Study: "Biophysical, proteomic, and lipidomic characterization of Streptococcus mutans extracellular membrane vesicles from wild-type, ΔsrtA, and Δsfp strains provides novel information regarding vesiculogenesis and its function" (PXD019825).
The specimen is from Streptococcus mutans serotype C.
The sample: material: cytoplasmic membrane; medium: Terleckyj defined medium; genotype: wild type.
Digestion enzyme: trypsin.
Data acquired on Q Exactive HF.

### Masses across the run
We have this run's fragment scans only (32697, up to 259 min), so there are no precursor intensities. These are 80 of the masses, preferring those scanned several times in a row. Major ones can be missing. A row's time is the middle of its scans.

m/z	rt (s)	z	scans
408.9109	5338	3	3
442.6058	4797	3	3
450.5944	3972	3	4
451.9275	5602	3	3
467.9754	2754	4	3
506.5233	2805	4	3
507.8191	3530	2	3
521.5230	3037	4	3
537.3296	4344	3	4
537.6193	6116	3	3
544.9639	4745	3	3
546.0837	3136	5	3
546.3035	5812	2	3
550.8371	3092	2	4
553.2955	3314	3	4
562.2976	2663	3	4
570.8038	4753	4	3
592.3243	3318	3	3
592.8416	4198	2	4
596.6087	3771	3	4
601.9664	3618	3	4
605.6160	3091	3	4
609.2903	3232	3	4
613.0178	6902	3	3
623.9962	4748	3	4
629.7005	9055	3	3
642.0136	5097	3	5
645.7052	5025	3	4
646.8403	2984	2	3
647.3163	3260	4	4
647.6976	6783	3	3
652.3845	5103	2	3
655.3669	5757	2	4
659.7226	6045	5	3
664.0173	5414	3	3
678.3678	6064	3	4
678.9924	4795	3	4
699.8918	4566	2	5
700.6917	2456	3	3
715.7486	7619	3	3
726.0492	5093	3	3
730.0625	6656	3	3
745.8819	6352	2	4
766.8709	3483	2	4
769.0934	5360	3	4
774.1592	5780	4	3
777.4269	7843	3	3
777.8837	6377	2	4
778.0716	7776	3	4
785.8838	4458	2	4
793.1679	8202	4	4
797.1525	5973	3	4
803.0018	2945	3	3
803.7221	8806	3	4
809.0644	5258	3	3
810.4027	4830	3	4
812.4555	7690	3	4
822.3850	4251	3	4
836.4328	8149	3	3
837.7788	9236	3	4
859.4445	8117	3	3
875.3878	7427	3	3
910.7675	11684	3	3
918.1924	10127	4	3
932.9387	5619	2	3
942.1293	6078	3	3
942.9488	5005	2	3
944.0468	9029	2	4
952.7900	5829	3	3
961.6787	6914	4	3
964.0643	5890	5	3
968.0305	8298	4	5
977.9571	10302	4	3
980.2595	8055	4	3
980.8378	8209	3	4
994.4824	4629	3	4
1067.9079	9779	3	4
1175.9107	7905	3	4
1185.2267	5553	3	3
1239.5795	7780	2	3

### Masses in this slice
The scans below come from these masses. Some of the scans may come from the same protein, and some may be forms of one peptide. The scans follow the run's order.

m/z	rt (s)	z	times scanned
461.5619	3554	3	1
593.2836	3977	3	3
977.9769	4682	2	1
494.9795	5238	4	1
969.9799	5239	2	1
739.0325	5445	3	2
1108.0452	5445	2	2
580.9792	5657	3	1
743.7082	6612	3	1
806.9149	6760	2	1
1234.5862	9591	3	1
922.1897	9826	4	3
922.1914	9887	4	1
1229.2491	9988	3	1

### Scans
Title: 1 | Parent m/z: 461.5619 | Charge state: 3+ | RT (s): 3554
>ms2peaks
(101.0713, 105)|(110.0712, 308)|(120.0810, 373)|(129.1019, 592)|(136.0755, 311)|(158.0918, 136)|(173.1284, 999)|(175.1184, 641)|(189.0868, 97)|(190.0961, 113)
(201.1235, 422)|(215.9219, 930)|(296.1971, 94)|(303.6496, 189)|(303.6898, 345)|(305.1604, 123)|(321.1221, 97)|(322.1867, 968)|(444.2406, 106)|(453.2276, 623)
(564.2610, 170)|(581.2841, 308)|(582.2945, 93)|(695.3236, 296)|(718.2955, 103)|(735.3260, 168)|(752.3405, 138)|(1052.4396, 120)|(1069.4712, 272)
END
Possible sequences:
* ISISETGNQMFR: 99%
Peak identities: 173.1284: a2; 322.1867: y2; 175.1184: y1; 453.2276: y3; 201.1235: b2; 120.0810: imm. F; 581.2841: y4; 695.3236: y5; 1069.4712: y9; 564.2610: y4-NH3; 735.3260: y6-NH3; 752.3405: y6; 158.0918: y1-NH3; 305.1604: y2-NH3; 1052.4396: y9-NH3; 101.0713: imm. Q; 296.1971: b3-H2O

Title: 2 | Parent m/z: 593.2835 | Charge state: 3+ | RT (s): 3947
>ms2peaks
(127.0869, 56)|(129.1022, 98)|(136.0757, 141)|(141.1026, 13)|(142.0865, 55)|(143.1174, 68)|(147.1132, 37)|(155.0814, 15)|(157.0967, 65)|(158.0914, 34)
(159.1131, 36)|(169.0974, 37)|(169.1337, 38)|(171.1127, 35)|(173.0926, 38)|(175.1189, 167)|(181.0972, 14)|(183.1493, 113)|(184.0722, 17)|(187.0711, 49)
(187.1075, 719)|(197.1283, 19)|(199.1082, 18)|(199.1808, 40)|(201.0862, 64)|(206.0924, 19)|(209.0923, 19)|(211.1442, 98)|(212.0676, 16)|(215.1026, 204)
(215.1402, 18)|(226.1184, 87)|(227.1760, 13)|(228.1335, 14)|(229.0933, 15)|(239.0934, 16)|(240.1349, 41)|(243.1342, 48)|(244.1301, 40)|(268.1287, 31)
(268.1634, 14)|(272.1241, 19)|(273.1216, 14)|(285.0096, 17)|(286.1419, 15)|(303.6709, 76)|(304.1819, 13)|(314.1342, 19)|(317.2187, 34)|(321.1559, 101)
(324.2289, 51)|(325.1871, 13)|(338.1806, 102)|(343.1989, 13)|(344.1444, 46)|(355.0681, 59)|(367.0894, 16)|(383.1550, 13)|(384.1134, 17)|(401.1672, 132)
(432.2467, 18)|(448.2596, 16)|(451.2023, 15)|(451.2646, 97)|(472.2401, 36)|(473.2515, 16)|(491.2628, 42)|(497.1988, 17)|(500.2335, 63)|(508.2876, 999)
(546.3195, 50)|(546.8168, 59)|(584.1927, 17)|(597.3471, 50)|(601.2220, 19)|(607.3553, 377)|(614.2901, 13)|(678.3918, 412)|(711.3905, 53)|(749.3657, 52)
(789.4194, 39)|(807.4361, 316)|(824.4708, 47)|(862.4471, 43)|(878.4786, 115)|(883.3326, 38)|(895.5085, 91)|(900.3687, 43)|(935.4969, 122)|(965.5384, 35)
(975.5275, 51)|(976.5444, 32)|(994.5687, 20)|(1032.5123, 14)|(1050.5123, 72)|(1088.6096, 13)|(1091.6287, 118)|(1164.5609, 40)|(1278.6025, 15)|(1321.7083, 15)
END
Possible sequences:
* DVEGVNNN(+0.98)GAEAVGLYR: 85%
* DVEGVNN(+0.98)NGAEAVGLYR: 10%
Localization is not certain.
Peak identities (top candidate): 508.2876: y4; 187.1075: a2; 678.3918: y6; 607.3553: y5; 807.4361: y7; 215.1026: b2; 175.1189: y1; 136.0757: imm. Y; 401.1672: b4; 935.4969: y9; 878.4786: y8; 338.1806: y2; 321.1559: y2-NH3; 129.1022: int GV-CO; 451.2646: y3; 1050.5123: y10; 143.1174: int AV-CO; 157.0967: int GV; 201.0862: int AE; 500.2335: b5; 187.0711: int EG; 344.1444: b3; 900.3687: b9; 491.2628: y4-NH3; 1164.5609: y11; 789.4194: y7-H2O; 173.0926: int AE-CO; 883.3326: b9-NH3; 472.2401: a5; 171.1127: int AV; 158.0914: y1-NH3; 268.1287: int VEG-H2O; 272.1241: int AEA; 229.0933: int NN; 286.1419: int VEG; 1278.6025: y12; 1032.5123: y10-H2O; 228.1335: int AVG; 383.1550: b4-H2O; 304.1819: y5++

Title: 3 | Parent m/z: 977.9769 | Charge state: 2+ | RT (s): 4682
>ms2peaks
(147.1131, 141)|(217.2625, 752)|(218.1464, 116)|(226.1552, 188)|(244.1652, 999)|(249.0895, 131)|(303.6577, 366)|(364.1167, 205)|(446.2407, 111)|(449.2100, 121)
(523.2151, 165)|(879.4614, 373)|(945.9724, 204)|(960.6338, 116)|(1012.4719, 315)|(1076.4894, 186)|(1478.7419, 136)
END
Possible sequences:
* TM(+15.99)DIGGDKELPYFDLPK: 90%
Peak identities: 244.1652: y2; 879.4614: y7; 364.1167: b3; 945.9724: precursor-CH4SO++; 226.1552: y2-H2O; 1076.4894: b10; 523.2151: int PYFD; 147.1131: y1; 1478.7419: y13; 249.0895: b2

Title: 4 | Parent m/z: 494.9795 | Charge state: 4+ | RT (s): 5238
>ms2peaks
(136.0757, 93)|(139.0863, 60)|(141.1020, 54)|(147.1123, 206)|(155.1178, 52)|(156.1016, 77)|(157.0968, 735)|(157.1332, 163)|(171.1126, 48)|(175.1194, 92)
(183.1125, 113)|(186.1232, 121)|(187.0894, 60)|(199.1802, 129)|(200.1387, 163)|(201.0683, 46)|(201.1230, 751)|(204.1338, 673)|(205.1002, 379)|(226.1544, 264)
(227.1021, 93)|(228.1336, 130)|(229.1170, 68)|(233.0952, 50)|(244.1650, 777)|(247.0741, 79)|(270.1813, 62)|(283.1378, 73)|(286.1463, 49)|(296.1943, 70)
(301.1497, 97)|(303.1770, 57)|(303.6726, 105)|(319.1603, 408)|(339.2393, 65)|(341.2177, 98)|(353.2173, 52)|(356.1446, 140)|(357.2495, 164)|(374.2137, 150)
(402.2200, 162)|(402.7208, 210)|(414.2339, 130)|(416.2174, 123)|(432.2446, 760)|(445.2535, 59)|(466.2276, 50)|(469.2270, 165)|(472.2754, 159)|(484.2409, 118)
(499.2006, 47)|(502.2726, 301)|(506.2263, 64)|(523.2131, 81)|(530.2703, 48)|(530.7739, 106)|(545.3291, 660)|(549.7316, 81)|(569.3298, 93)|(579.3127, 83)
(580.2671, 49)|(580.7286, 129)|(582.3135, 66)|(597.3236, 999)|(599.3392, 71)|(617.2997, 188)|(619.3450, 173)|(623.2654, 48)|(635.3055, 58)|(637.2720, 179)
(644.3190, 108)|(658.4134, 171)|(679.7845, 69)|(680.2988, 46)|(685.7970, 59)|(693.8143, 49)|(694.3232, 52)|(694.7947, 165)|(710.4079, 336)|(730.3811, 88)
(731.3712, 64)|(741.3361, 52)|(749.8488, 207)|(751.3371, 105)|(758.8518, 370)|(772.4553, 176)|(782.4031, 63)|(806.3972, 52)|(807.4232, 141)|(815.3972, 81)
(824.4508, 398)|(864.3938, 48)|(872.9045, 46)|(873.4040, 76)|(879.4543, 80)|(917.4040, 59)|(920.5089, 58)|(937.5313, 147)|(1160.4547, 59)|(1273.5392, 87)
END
Compared with scan 3, the neutral mass is about 21.95 Da heavier. Shared peaks include scan 3's y1, y2 and y7.
Possible sequences:
* TMDIGGDKELPYFDLPK plus a calcium ion in place of two protons (+37.947 Da), site not determined: 90%
Peak identities: 244.1650: y2; 205.1002: a2; 758.8518: y13++; 226.1544: y2-H2O; 749.8488: y13-H2O++; 147.1123: y1; 619.3450: y5; 357.2495: y3; 472.2754: y4; 228.1336: int IGG; 644.3190: y10++; 301.1497: int GDK; 136.0757: imm. Y; 549.7316: b10++; 815.3972: y14++; 879.4543: y7; 873.4040: y15++ isotope; 679.7845: b12++; 339.2393: y3-H2O; 506.2263: int KE(+37.95)LP; 782.4031: y6; 635.3055: y10-H2O++; 806.3972: y14-H2O++; 233.0952: b2; 580.2671: y9++; 864.3938: y15-NH3++; 872.9045: y15++

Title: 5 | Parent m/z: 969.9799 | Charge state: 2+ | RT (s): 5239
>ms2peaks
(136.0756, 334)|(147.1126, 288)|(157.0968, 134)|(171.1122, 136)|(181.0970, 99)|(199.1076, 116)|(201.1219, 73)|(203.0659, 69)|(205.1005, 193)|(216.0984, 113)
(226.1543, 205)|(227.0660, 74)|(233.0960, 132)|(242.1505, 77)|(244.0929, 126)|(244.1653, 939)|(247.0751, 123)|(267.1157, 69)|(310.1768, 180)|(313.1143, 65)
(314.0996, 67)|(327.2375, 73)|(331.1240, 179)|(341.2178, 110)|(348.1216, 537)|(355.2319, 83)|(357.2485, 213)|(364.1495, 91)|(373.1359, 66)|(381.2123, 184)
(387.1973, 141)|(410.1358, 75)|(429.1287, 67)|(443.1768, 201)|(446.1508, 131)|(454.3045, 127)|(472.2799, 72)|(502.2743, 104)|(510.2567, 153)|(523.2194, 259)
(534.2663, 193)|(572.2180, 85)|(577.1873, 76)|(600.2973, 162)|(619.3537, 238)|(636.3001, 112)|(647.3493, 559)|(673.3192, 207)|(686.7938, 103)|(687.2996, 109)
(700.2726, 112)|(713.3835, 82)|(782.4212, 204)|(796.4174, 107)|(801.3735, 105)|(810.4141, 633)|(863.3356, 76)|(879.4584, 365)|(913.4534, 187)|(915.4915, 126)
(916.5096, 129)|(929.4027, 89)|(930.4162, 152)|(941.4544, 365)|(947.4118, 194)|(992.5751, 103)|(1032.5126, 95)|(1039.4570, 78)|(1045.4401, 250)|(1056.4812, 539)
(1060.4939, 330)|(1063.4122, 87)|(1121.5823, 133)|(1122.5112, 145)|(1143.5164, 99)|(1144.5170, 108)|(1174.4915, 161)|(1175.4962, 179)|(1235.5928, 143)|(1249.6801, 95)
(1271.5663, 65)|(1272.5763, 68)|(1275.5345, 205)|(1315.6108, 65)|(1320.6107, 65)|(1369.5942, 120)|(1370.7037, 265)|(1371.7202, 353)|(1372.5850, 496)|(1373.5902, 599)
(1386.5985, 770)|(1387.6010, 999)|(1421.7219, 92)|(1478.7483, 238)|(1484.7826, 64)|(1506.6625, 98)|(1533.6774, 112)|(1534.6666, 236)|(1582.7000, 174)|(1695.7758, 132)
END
Compared with scan 3, the neutral mass is about 15.99 Da lighter. Recurring here: scan 3's y1, y2, y7 and y13. Shifted by that mass: that scan's b2 to 233.0960, b3 to 348.1216, b10 to 1060.4939.
Possible sequences:
* TMDIGGDKELPYFDLPK: 99%
Peak identities: 244.1653: y2; 348.1216: b3; 879.4584: y7; 136.0756: imm. Y; 1060.4939: b10; 147.1126: y1; 523.2194: int PYFD; 1478.7483: y13; 357.2485: y3; 226.1543: y2-H2O; 947.4118: b9; 205.1005: a2; 1582.7000: b14; 1121.5823: y9; 233.0960: b2; 1695.7758: b15; 636.3001: int PYFDL; 796.4174: y14++; 1249.6801: y10; 1421.7219: y12; 929.4027: b9-H2O; 472.2799: y4; 1320.6107: b12

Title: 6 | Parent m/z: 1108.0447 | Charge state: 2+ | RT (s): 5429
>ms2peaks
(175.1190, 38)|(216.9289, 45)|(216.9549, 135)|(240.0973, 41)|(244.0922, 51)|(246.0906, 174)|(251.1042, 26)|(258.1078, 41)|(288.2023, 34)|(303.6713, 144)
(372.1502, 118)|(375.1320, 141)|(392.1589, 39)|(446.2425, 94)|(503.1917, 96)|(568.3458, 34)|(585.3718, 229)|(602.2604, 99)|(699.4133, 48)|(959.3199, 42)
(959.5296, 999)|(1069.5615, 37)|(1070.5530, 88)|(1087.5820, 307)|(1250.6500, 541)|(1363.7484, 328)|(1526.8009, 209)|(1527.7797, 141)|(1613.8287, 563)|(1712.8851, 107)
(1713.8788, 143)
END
Possible sequences:
* MNEQVSYLYQPYNPSILR: 99%
Peak identities: 959.5296: y8; 1613.8287: y13; 1250.6500: y10; 1087.5820: y9; 585.3718: y5; 1526.8009: y12; 246.0906: b2; 1713.8788: y14 isotope; 375.1320: b3; 372.1502: int NEQ; 1712.8851: y14; 602.2604: b5; 503.1917: b4; 1070.5530: y9-NH3; 244.0922: int NE; 699.4133: y6; 240.0973: int EQ-H2O; 258.1078: int EQ; 175.1190: y1; 288.2023: y2; 568.3458: y5-NH3; 251.1042: int SY

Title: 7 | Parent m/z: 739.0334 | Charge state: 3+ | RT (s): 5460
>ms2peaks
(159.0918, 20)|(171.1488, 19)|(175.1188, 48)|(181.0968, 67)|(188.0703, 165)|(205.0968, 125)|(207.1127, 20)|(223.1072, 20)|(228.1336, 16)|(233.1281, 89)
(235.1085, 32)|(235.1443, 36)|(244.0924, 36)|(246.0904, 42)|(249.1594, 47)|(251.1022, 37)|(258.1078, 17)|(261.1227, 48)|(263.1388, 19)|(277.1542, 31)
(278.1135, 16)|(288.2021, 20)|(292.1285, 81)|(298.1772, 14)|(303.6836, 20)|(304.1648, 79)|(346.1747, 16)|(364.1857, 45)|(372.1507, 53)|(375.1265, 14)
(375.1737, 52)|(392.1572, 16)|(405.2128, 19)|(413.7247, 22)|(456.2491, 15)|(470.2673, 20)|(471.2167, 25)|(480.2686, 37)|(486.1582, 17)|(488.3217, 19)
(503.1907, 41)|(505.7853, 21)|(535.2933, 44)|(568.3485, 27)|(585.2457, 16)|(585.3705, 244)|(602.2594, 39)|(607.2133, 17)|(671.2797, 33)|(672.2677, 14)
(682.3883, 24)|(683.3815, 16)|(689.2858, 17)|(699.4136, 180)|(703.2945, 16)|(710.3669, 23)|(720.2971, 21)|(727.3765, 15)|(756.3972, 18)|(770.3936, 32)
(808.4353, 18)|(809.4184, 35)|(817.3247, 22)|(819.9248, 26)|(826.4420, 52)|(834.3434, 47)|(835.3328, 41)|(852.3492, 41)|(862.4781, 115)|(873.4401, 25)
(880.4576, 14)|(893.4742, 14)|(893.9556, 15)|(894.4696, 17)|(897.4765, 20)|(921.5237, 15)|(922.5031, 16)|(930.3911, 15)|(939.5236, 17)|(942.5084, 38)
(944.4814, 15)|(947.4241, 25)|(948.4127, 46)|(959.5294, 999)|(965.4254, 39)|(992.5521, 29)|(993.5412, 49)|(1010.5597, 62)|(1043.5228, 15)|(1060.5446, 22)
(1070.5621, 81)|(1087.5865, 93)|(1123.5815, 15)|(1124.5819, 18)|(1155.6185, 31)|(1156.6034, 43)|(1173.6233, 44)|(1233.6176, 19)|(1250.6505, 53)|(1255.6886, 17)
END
The same neutral mass as scan 6, at another charge. Shared peaks include that scan's b5, y1, y2, y5, y6, y8, y9 and y10.
Possible sequences:
* MNEQVSYLYQPYNPSILR: 99%
Peak identities: 959.5294: y8; 585.3705: y5; 699.4136: y6; 862.4781: y7; 1087.5865: y9; 233.1281: int PY-CO; 1070.5621: y9-NH3; 292.1285: int YQ; 372.1507: int NEQ; 1250.6505: y10; 175.1188: y1; 261.1227: int PY; 249.1594: int YL-CO; 834.3434: b7-H2O; 948.4127: b8-NH3; 364.1857: int SYL; 535.2933: y9-H2O++; 246.0904: b2; 503.1907: b4; 852.3492: b7; 835.3328: b7-NH3; 602.2594: b5; 942.5084: y8-NH3; 480.2686: y8++; 251.1022: int SY; 244.0924: int NE; 671.2797: b6-H2O; 277.1542: int YL; 568.3485: y5-NH3; 471.2167: int NEQV; 947.4241: b8-H2O; 682.3883: y6-NH3; 223.1072: int SY-CO; 288.2021: y2; 405.2128: int LYQ; 1233.6176: y10-NH3; 488.3217: y4; 689.2858: b6; 258.1078: int EQ; 228.1336: int QV; 278.1135: int YN; 346.1747: int SYL-H2O; 672.2677: b6-NH3; 298.1772: int PSI

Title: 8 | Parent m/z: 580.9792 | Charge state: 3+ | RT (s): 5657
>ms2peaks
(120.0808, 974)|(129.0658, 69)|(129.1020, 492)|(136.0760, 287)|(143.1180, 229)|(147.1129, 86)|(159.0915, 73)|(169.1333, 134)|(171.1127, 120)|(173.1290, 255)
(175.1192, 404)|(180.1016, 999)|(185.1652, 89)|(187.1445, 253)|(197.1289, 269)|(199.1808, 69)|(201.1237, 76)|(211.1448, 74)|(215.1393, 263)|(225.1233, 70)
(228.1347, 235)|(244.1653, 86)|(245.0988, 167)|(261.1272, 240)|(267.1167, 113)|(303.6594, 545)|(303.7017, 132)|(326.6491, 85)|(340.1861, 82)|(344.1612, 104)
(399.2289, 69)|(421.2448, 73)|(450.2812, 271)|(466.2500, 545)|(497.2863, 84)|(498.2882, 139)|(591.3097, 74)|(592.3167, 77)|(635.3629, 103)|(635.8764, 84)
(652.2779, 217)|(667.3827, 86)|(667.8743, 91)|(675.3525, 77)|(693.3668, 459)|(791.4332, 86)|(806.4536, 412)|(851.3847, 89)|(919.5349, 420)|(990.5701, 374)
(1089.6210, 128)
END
Possible sequences:
* IM(+15.99)FPM(+15.99)VALLNEFRK: 99%
Peak identities: 120.0808: imm. F; 129.1020: y1-H2O; 693.3668: y5; 919.5349: y7; 806.4536: y6; 990.5701: y8; 450.2812: y3; 197.1289: b2-CH4SO; 261.1272: b2; 652.2779: b5; 344.1612: int PM(+15.99)V; 147.1129: y1; 675.3525: y5-H2O

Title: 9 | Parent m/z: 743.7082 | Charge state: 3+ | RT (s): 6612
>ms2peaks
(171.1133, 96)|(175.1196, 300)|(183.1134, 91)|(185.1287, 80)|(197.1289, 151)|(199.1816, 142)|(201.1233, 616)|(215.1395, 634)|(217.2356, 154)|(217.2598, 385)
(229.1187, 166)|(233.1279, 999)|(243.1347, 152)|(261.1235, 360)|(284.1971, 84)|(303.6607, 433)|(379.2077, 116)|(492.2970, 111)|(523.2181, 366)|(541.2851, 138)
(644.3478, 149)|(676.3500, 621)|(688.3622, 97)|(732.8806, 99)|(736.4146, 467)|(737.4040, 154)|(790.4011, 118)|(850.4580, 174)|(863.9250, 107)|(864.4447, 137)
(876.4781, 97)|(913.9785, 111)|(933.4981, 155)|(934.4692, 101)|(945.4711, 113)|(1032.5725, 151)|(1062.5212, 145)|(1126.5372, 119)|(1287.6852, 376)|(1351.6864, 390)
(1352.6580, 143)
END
Possible sequences:
* ELPYFDLPKEM(+15.99)NPFLGFR: 99%
Peak identities: 215.1395: a2; 676.3500: y11++; 736.4146: y6; 1351.6864: y11; 1287.6852: y11-CH4SO; 523.2181: int PYFD; 175.1196: y1; 850.4580: y7; 933.4981: y8-CH4SO; 243.1347: b2; 644.3478: y11-CH4SO++; 1126.5372: y9; 790.4011: y13++; 379.2077: y3; 945.4711: y15++; 492.2970: y4; 732.8806: y12++

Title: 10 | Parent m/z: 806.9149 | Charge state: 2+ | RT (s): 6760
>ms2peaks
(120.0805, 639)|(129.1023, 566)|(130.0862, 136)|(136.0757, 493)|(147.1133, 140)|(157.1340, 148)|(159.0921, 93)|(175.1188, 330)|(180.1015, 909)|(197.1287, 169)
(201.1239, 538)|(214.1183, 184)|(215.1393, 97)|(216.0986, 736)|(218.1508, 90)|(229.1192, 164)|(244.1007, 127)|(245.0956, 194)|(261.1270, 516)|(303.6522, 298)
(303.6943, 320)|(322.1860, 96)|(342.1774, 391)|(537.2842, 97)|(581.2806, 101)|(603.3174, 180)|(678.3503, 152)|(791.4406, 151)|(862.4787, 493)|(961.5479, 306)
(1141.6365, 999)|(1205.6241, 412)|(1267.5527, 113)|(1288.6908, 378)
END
Against scan 8, the neutral mass is about 128.10 Da lighter. Recurring here: scan 8's b2. Shifted by that mass: that scan's y3 to 322.1860 (y2 here), y6 to 678.3503 (y5 here), y7 to 791.4406 (y6 here), y8 to 862.4787 (y7 here).
Possible sequences:
* IM(+15.99)FPM(+15.99)VALLNEFR: 99%
Peak identities: 1141.6365: y10-CH4SO; 120.0805: imm. F; 261.1270: b2; 862.4787: y7; 1205.6241: y10; 175.1188: y1; 961.5479: y8; 603.3174: y10++; 197.1287: b2-CH4SO; 678.3503: y5; 791.4406: y6; 322.1860: y2

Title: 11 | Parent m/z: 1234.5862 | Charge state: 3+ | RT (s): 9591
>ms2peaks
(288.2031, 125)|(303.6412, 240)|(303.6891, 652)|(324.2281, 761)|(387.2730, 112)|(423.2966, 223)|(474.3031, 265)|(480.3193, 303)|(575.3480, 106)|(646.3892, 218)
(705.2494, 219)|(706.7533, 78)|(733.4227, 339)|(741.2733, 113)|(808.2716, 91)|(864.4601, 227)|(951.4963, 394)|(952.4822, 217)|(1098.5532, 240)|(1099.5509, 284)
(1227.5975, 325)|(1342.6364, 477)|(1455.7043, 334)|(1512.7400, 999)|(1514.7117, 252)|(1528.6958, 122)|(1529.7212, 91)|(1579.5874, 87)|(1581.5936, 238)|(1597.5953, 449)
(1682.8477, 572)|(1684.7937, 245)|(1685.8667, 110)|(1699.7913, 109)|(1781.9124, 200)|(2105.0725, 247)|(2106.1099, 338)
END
Possible sequences:
* WAGM(+15.99)C(+57.02)GEM(+15.99)AGDQTAVPLLVGIGLDEFSMSATSVLR: 99%
Peak identities: 1512.7400: y14; 324.2281: int PLL; 1682.8477: y16; 1342.6364: y12; 1597.5953: b15; 951.4963: y9; 733.4227: y7; 1455.7043: y13; 1227.5975: y11; 480.3193: int PLLVG; 1099.5509: y10 isotope; 474.3031: y4; 1098.5532: y10; 864.4601: y8; 423.2966: int VPLL; 646.3892: y6; 1781.9124: y17; 288.2031: y2; 387.2730: y3; 575.3480: y5; 808.2716: b7; 1579.5874: b15-H2O

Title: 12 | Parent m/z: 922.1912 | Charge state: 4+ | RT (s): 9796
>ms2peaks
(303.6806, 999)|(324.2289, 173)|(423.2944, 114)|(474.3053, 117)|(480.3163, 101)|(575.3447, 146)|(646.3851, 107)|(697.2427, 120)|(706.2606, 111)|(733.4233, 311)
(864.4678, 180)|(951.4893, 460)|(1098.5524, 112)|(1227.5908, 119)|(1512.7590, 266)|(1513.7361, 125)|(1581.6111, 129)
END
Possible sequences:
* WAGMC(+57.02)GEM(+15.99)AGDQTAVPLLVGIGLDEFSMSATSVLR: 45%
* WAGM(+15.99)C(+57.02)GEMAGDQTAVPLLVGIGLDEFSMSATSVLR: 45%
Localization is not certain.
Peak identities (top candidate): 951.4893: y9; 733.4233: y7; 1512.7590: y14; 864.4678: y8; 324.2289: int PLL; 575.3447: y5; 1581.6111: b15; 1227.5908: y11; 474.3053: y4; 423.2944: int VPLL; 1098.5524: y10; 646.3851: y6; 480.3163: int PLLVG

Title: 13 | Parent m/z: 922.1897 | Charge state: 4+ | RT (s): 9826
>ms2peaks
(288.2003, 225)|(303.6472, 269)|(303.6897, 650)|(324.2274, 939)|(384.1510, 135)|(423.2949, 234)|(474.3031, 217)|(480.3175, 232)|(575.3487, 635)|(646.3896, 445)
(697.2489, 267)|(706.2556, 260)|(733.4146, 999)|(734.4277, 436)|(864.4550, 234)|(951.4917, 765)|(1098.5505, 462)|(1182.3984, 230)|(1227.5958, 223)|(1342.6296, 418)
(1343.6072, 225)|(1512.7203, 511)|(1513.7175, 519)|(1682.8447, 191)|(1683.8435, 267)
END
Possible sequences:
* WAGMC(+57.02)GEM(+15.99)AGDQTAVPLLVGIGLDEFSMSATSVLR: 45%
* WAGM(+15.99)C(+57.02)GEMAGDQTAVPLLVGIGLDEFSMSATSVLR: 45%
Localization is not certain.
Peak identities (top candidate): 733.4146: y7; 324.2274: int PLL; 951.4917: y9; 575.3487: y5; 1513.7175: y14 isotope; 1512.7203: y14; 1098.5505: y10; 646.3896: y6; 1342.6296: y12; 1683.8435: y16 isotope; 423.2949: int VPLL; 864.4550: y8; 480.3175: int PLLVG; 1182.3984: b11; 288.2003: y2; 1227.5958: y11; 474.3031: y4; 1682.8447: y16

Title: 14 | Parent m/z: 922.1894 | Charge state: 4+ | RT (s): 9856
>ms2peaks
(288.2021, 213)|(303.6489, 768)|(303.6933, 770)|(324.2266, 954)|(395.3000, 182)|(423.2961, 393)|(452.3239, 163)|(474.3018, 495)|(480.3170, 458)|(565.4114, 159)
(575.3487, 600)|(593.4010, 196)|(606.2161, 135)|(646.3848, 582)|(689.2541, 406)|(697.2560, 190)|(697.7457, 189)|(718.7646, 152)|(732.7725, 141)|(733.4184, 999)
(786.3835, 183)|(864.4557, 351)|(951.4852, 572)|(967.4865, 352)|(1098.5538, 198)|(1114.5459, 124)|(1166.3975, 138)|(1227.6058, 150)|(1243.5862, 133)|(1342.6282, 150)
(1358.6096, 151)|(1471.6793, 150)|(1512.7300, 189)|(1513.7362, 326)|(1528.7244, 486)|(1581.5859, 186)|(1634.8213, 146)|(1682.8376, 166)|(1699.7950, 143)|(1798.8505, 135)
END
Relative to scan 11, the neutral mass is about 16.01 Da lighter. The peaks in common include scan 11's y7, y8, y9, y10, y11, y12, y14 and y16.
Possible sequences:
* WAGMC(+57.02)GEM(+15.99)AGDQTAVPLLVGIGLDEFSMSATSVLR: 75%
* WAGM(+15.99)C(+57.02)GEMAGDQTAVPLLVGIGLDEFSMSATSVLR: 15%
Localization is not certain.
Peak identities (top candidate): 733.4184: y7; 324.2266: int PLL; 575.3487: y5; 646.3848: y6; 951.4852: y9; 474.3018: y4; 480.3170: int PLLVG; 423.2961: int VPLL; 864.4557: y8; 1513.7362: y14 isotope; 288.2021: y2; 1098.5538: y10; 593.4010: int PLLVGI; 1512.7300: y14; 1682.8376: y16; 1342.6282: y12; 1227.6058: y11; 606.2161: b5

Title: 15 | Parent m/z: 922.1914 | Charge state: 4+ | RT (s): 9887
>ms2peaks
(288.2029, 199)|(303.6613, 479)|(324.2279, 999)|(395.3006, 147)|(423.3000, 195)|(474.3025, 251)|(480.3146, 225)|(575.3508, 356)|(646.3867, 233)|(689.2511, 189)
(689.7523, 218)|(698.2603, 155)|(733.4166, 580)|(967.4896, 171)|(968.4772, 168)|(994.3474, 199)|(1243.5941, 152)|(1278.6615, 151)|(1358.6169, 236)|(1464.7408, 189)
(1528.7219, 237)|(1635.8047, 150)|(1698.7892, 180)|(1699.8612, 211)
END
Against scan 11, the neutral mass is about 16.00 Da lighter. Shared peaks include scan 11's y2, y4, y5, y6 and y7.
Possible sequences:
* WAGMC(+57.02)GEMAGDQTAVPLLVGIGLDEFSM(+15.99)SATSVLR: 90%
Peak identities: 324.2279: int PLL; 733.4166: y7; 575.3508: y5; 474.3025: y4; 1528.7219: y14; 1358.6169: y12; 646.3867: y6; 480.3146: int PLLVG; 288.2029: y2; 994.3474: b9; 967.4896: y9; 1243.5941: y11

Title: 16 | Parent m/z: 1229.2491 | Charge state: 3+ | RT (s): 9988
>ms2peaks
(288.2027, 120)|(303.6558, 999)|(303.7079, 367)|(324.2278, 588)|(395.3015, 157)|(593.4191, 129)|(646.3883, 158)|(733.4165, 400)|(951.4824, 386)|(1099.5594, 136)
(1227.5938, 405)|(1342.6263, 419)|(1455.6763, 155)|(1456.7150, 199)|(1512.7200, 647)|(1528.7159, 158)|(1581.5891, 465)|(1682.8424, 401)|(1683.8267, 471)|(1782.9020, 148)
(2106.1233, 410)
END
Possible sequences:
* WAGMC(+57.02)GEM(+15.99)AGDQTAVPLLVGIGLDEFSMSATSVLR: 45%
* WAGM(+15.99)C(+57.02)GEMAGDQTAVPLLVGIGLDEFSMSATSVLR: 40%
Localization is not certain.
Peak identities (top candidate): 1512.7200: y14; 324.2278: int PLL; 1581.5891: b15; 1342.6263: y12; 1227.5938: y11; 1682.8424: y16; 733.4165: y7; 951.4824: y9; 646.3883: y6; 288.2027: y2

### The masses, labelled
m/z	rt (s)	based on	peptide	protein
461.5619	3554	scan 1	ISISETGNQMFR	ptsI
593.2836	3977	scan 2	DVEGVNNN(+0.98)GAEAVGLYR (site uncertain)	ptsI
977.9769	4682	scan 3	TM(+15.99)DIGGDKELPYFDLPK	ptsI
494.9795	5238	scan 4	TMDIGGDKELPYFDLPK with a calcium ion in place of two protons (+37.947 Da) (unlocalised)	ptsI
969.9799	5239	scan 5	TMDIGGDKELPYFDLPK	ptsI
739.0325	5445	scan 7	MNEQVSYLYQPYNPSILR	ptsI
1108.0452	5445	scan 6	MNEQVSYLYQPYNPSILR	ptsI
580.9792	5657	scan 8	IM(+15.99)FPM(+15.99)VALLNEFRK	ptsI
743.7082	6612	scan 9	ELPYFDLPKEM(+15.99)NPFLGFR	ptsI
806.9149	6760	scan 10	IM(+15.99)FPM(+15.99)VALLNEFR	ptsI
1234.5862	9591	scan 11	WAGM(+15.99)C(+57.02)GEM(+15.99)AGDQTAVPLLVGIGLDEFSMSATSVLR	ptsI
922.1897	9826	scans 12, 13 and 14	WAGMC(+57.02)GEM(+15.99)AGDQTAVPLLVGIGLDEFSMSATSVLR (site uncertain)	ptsI
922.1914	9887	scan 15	WAGMC(+57.02)GEMAGDQTAVPLLVGIGLDEFSM(+15.99)SATSVLR	ptsI
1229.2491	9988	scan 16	WAGMC(+57.02)GEM(+15.99)AGDQTAVPLLVGIGLDEFSMSATSVLR (site uncertain)	ptsI

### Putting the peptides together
- Scans 1, 2, 3, 4, 5, 6, 7, 8, 9, 10, 11, 12, 13, 14, 15 and 16: 8 peptides of Phosphoenolpyruvate-protein phosphotransferase (ptsI, P45595). These scans cover residues 282-298, 335-360, 364-375, 392-405, 470-487 and 502-536 of its 577 residues.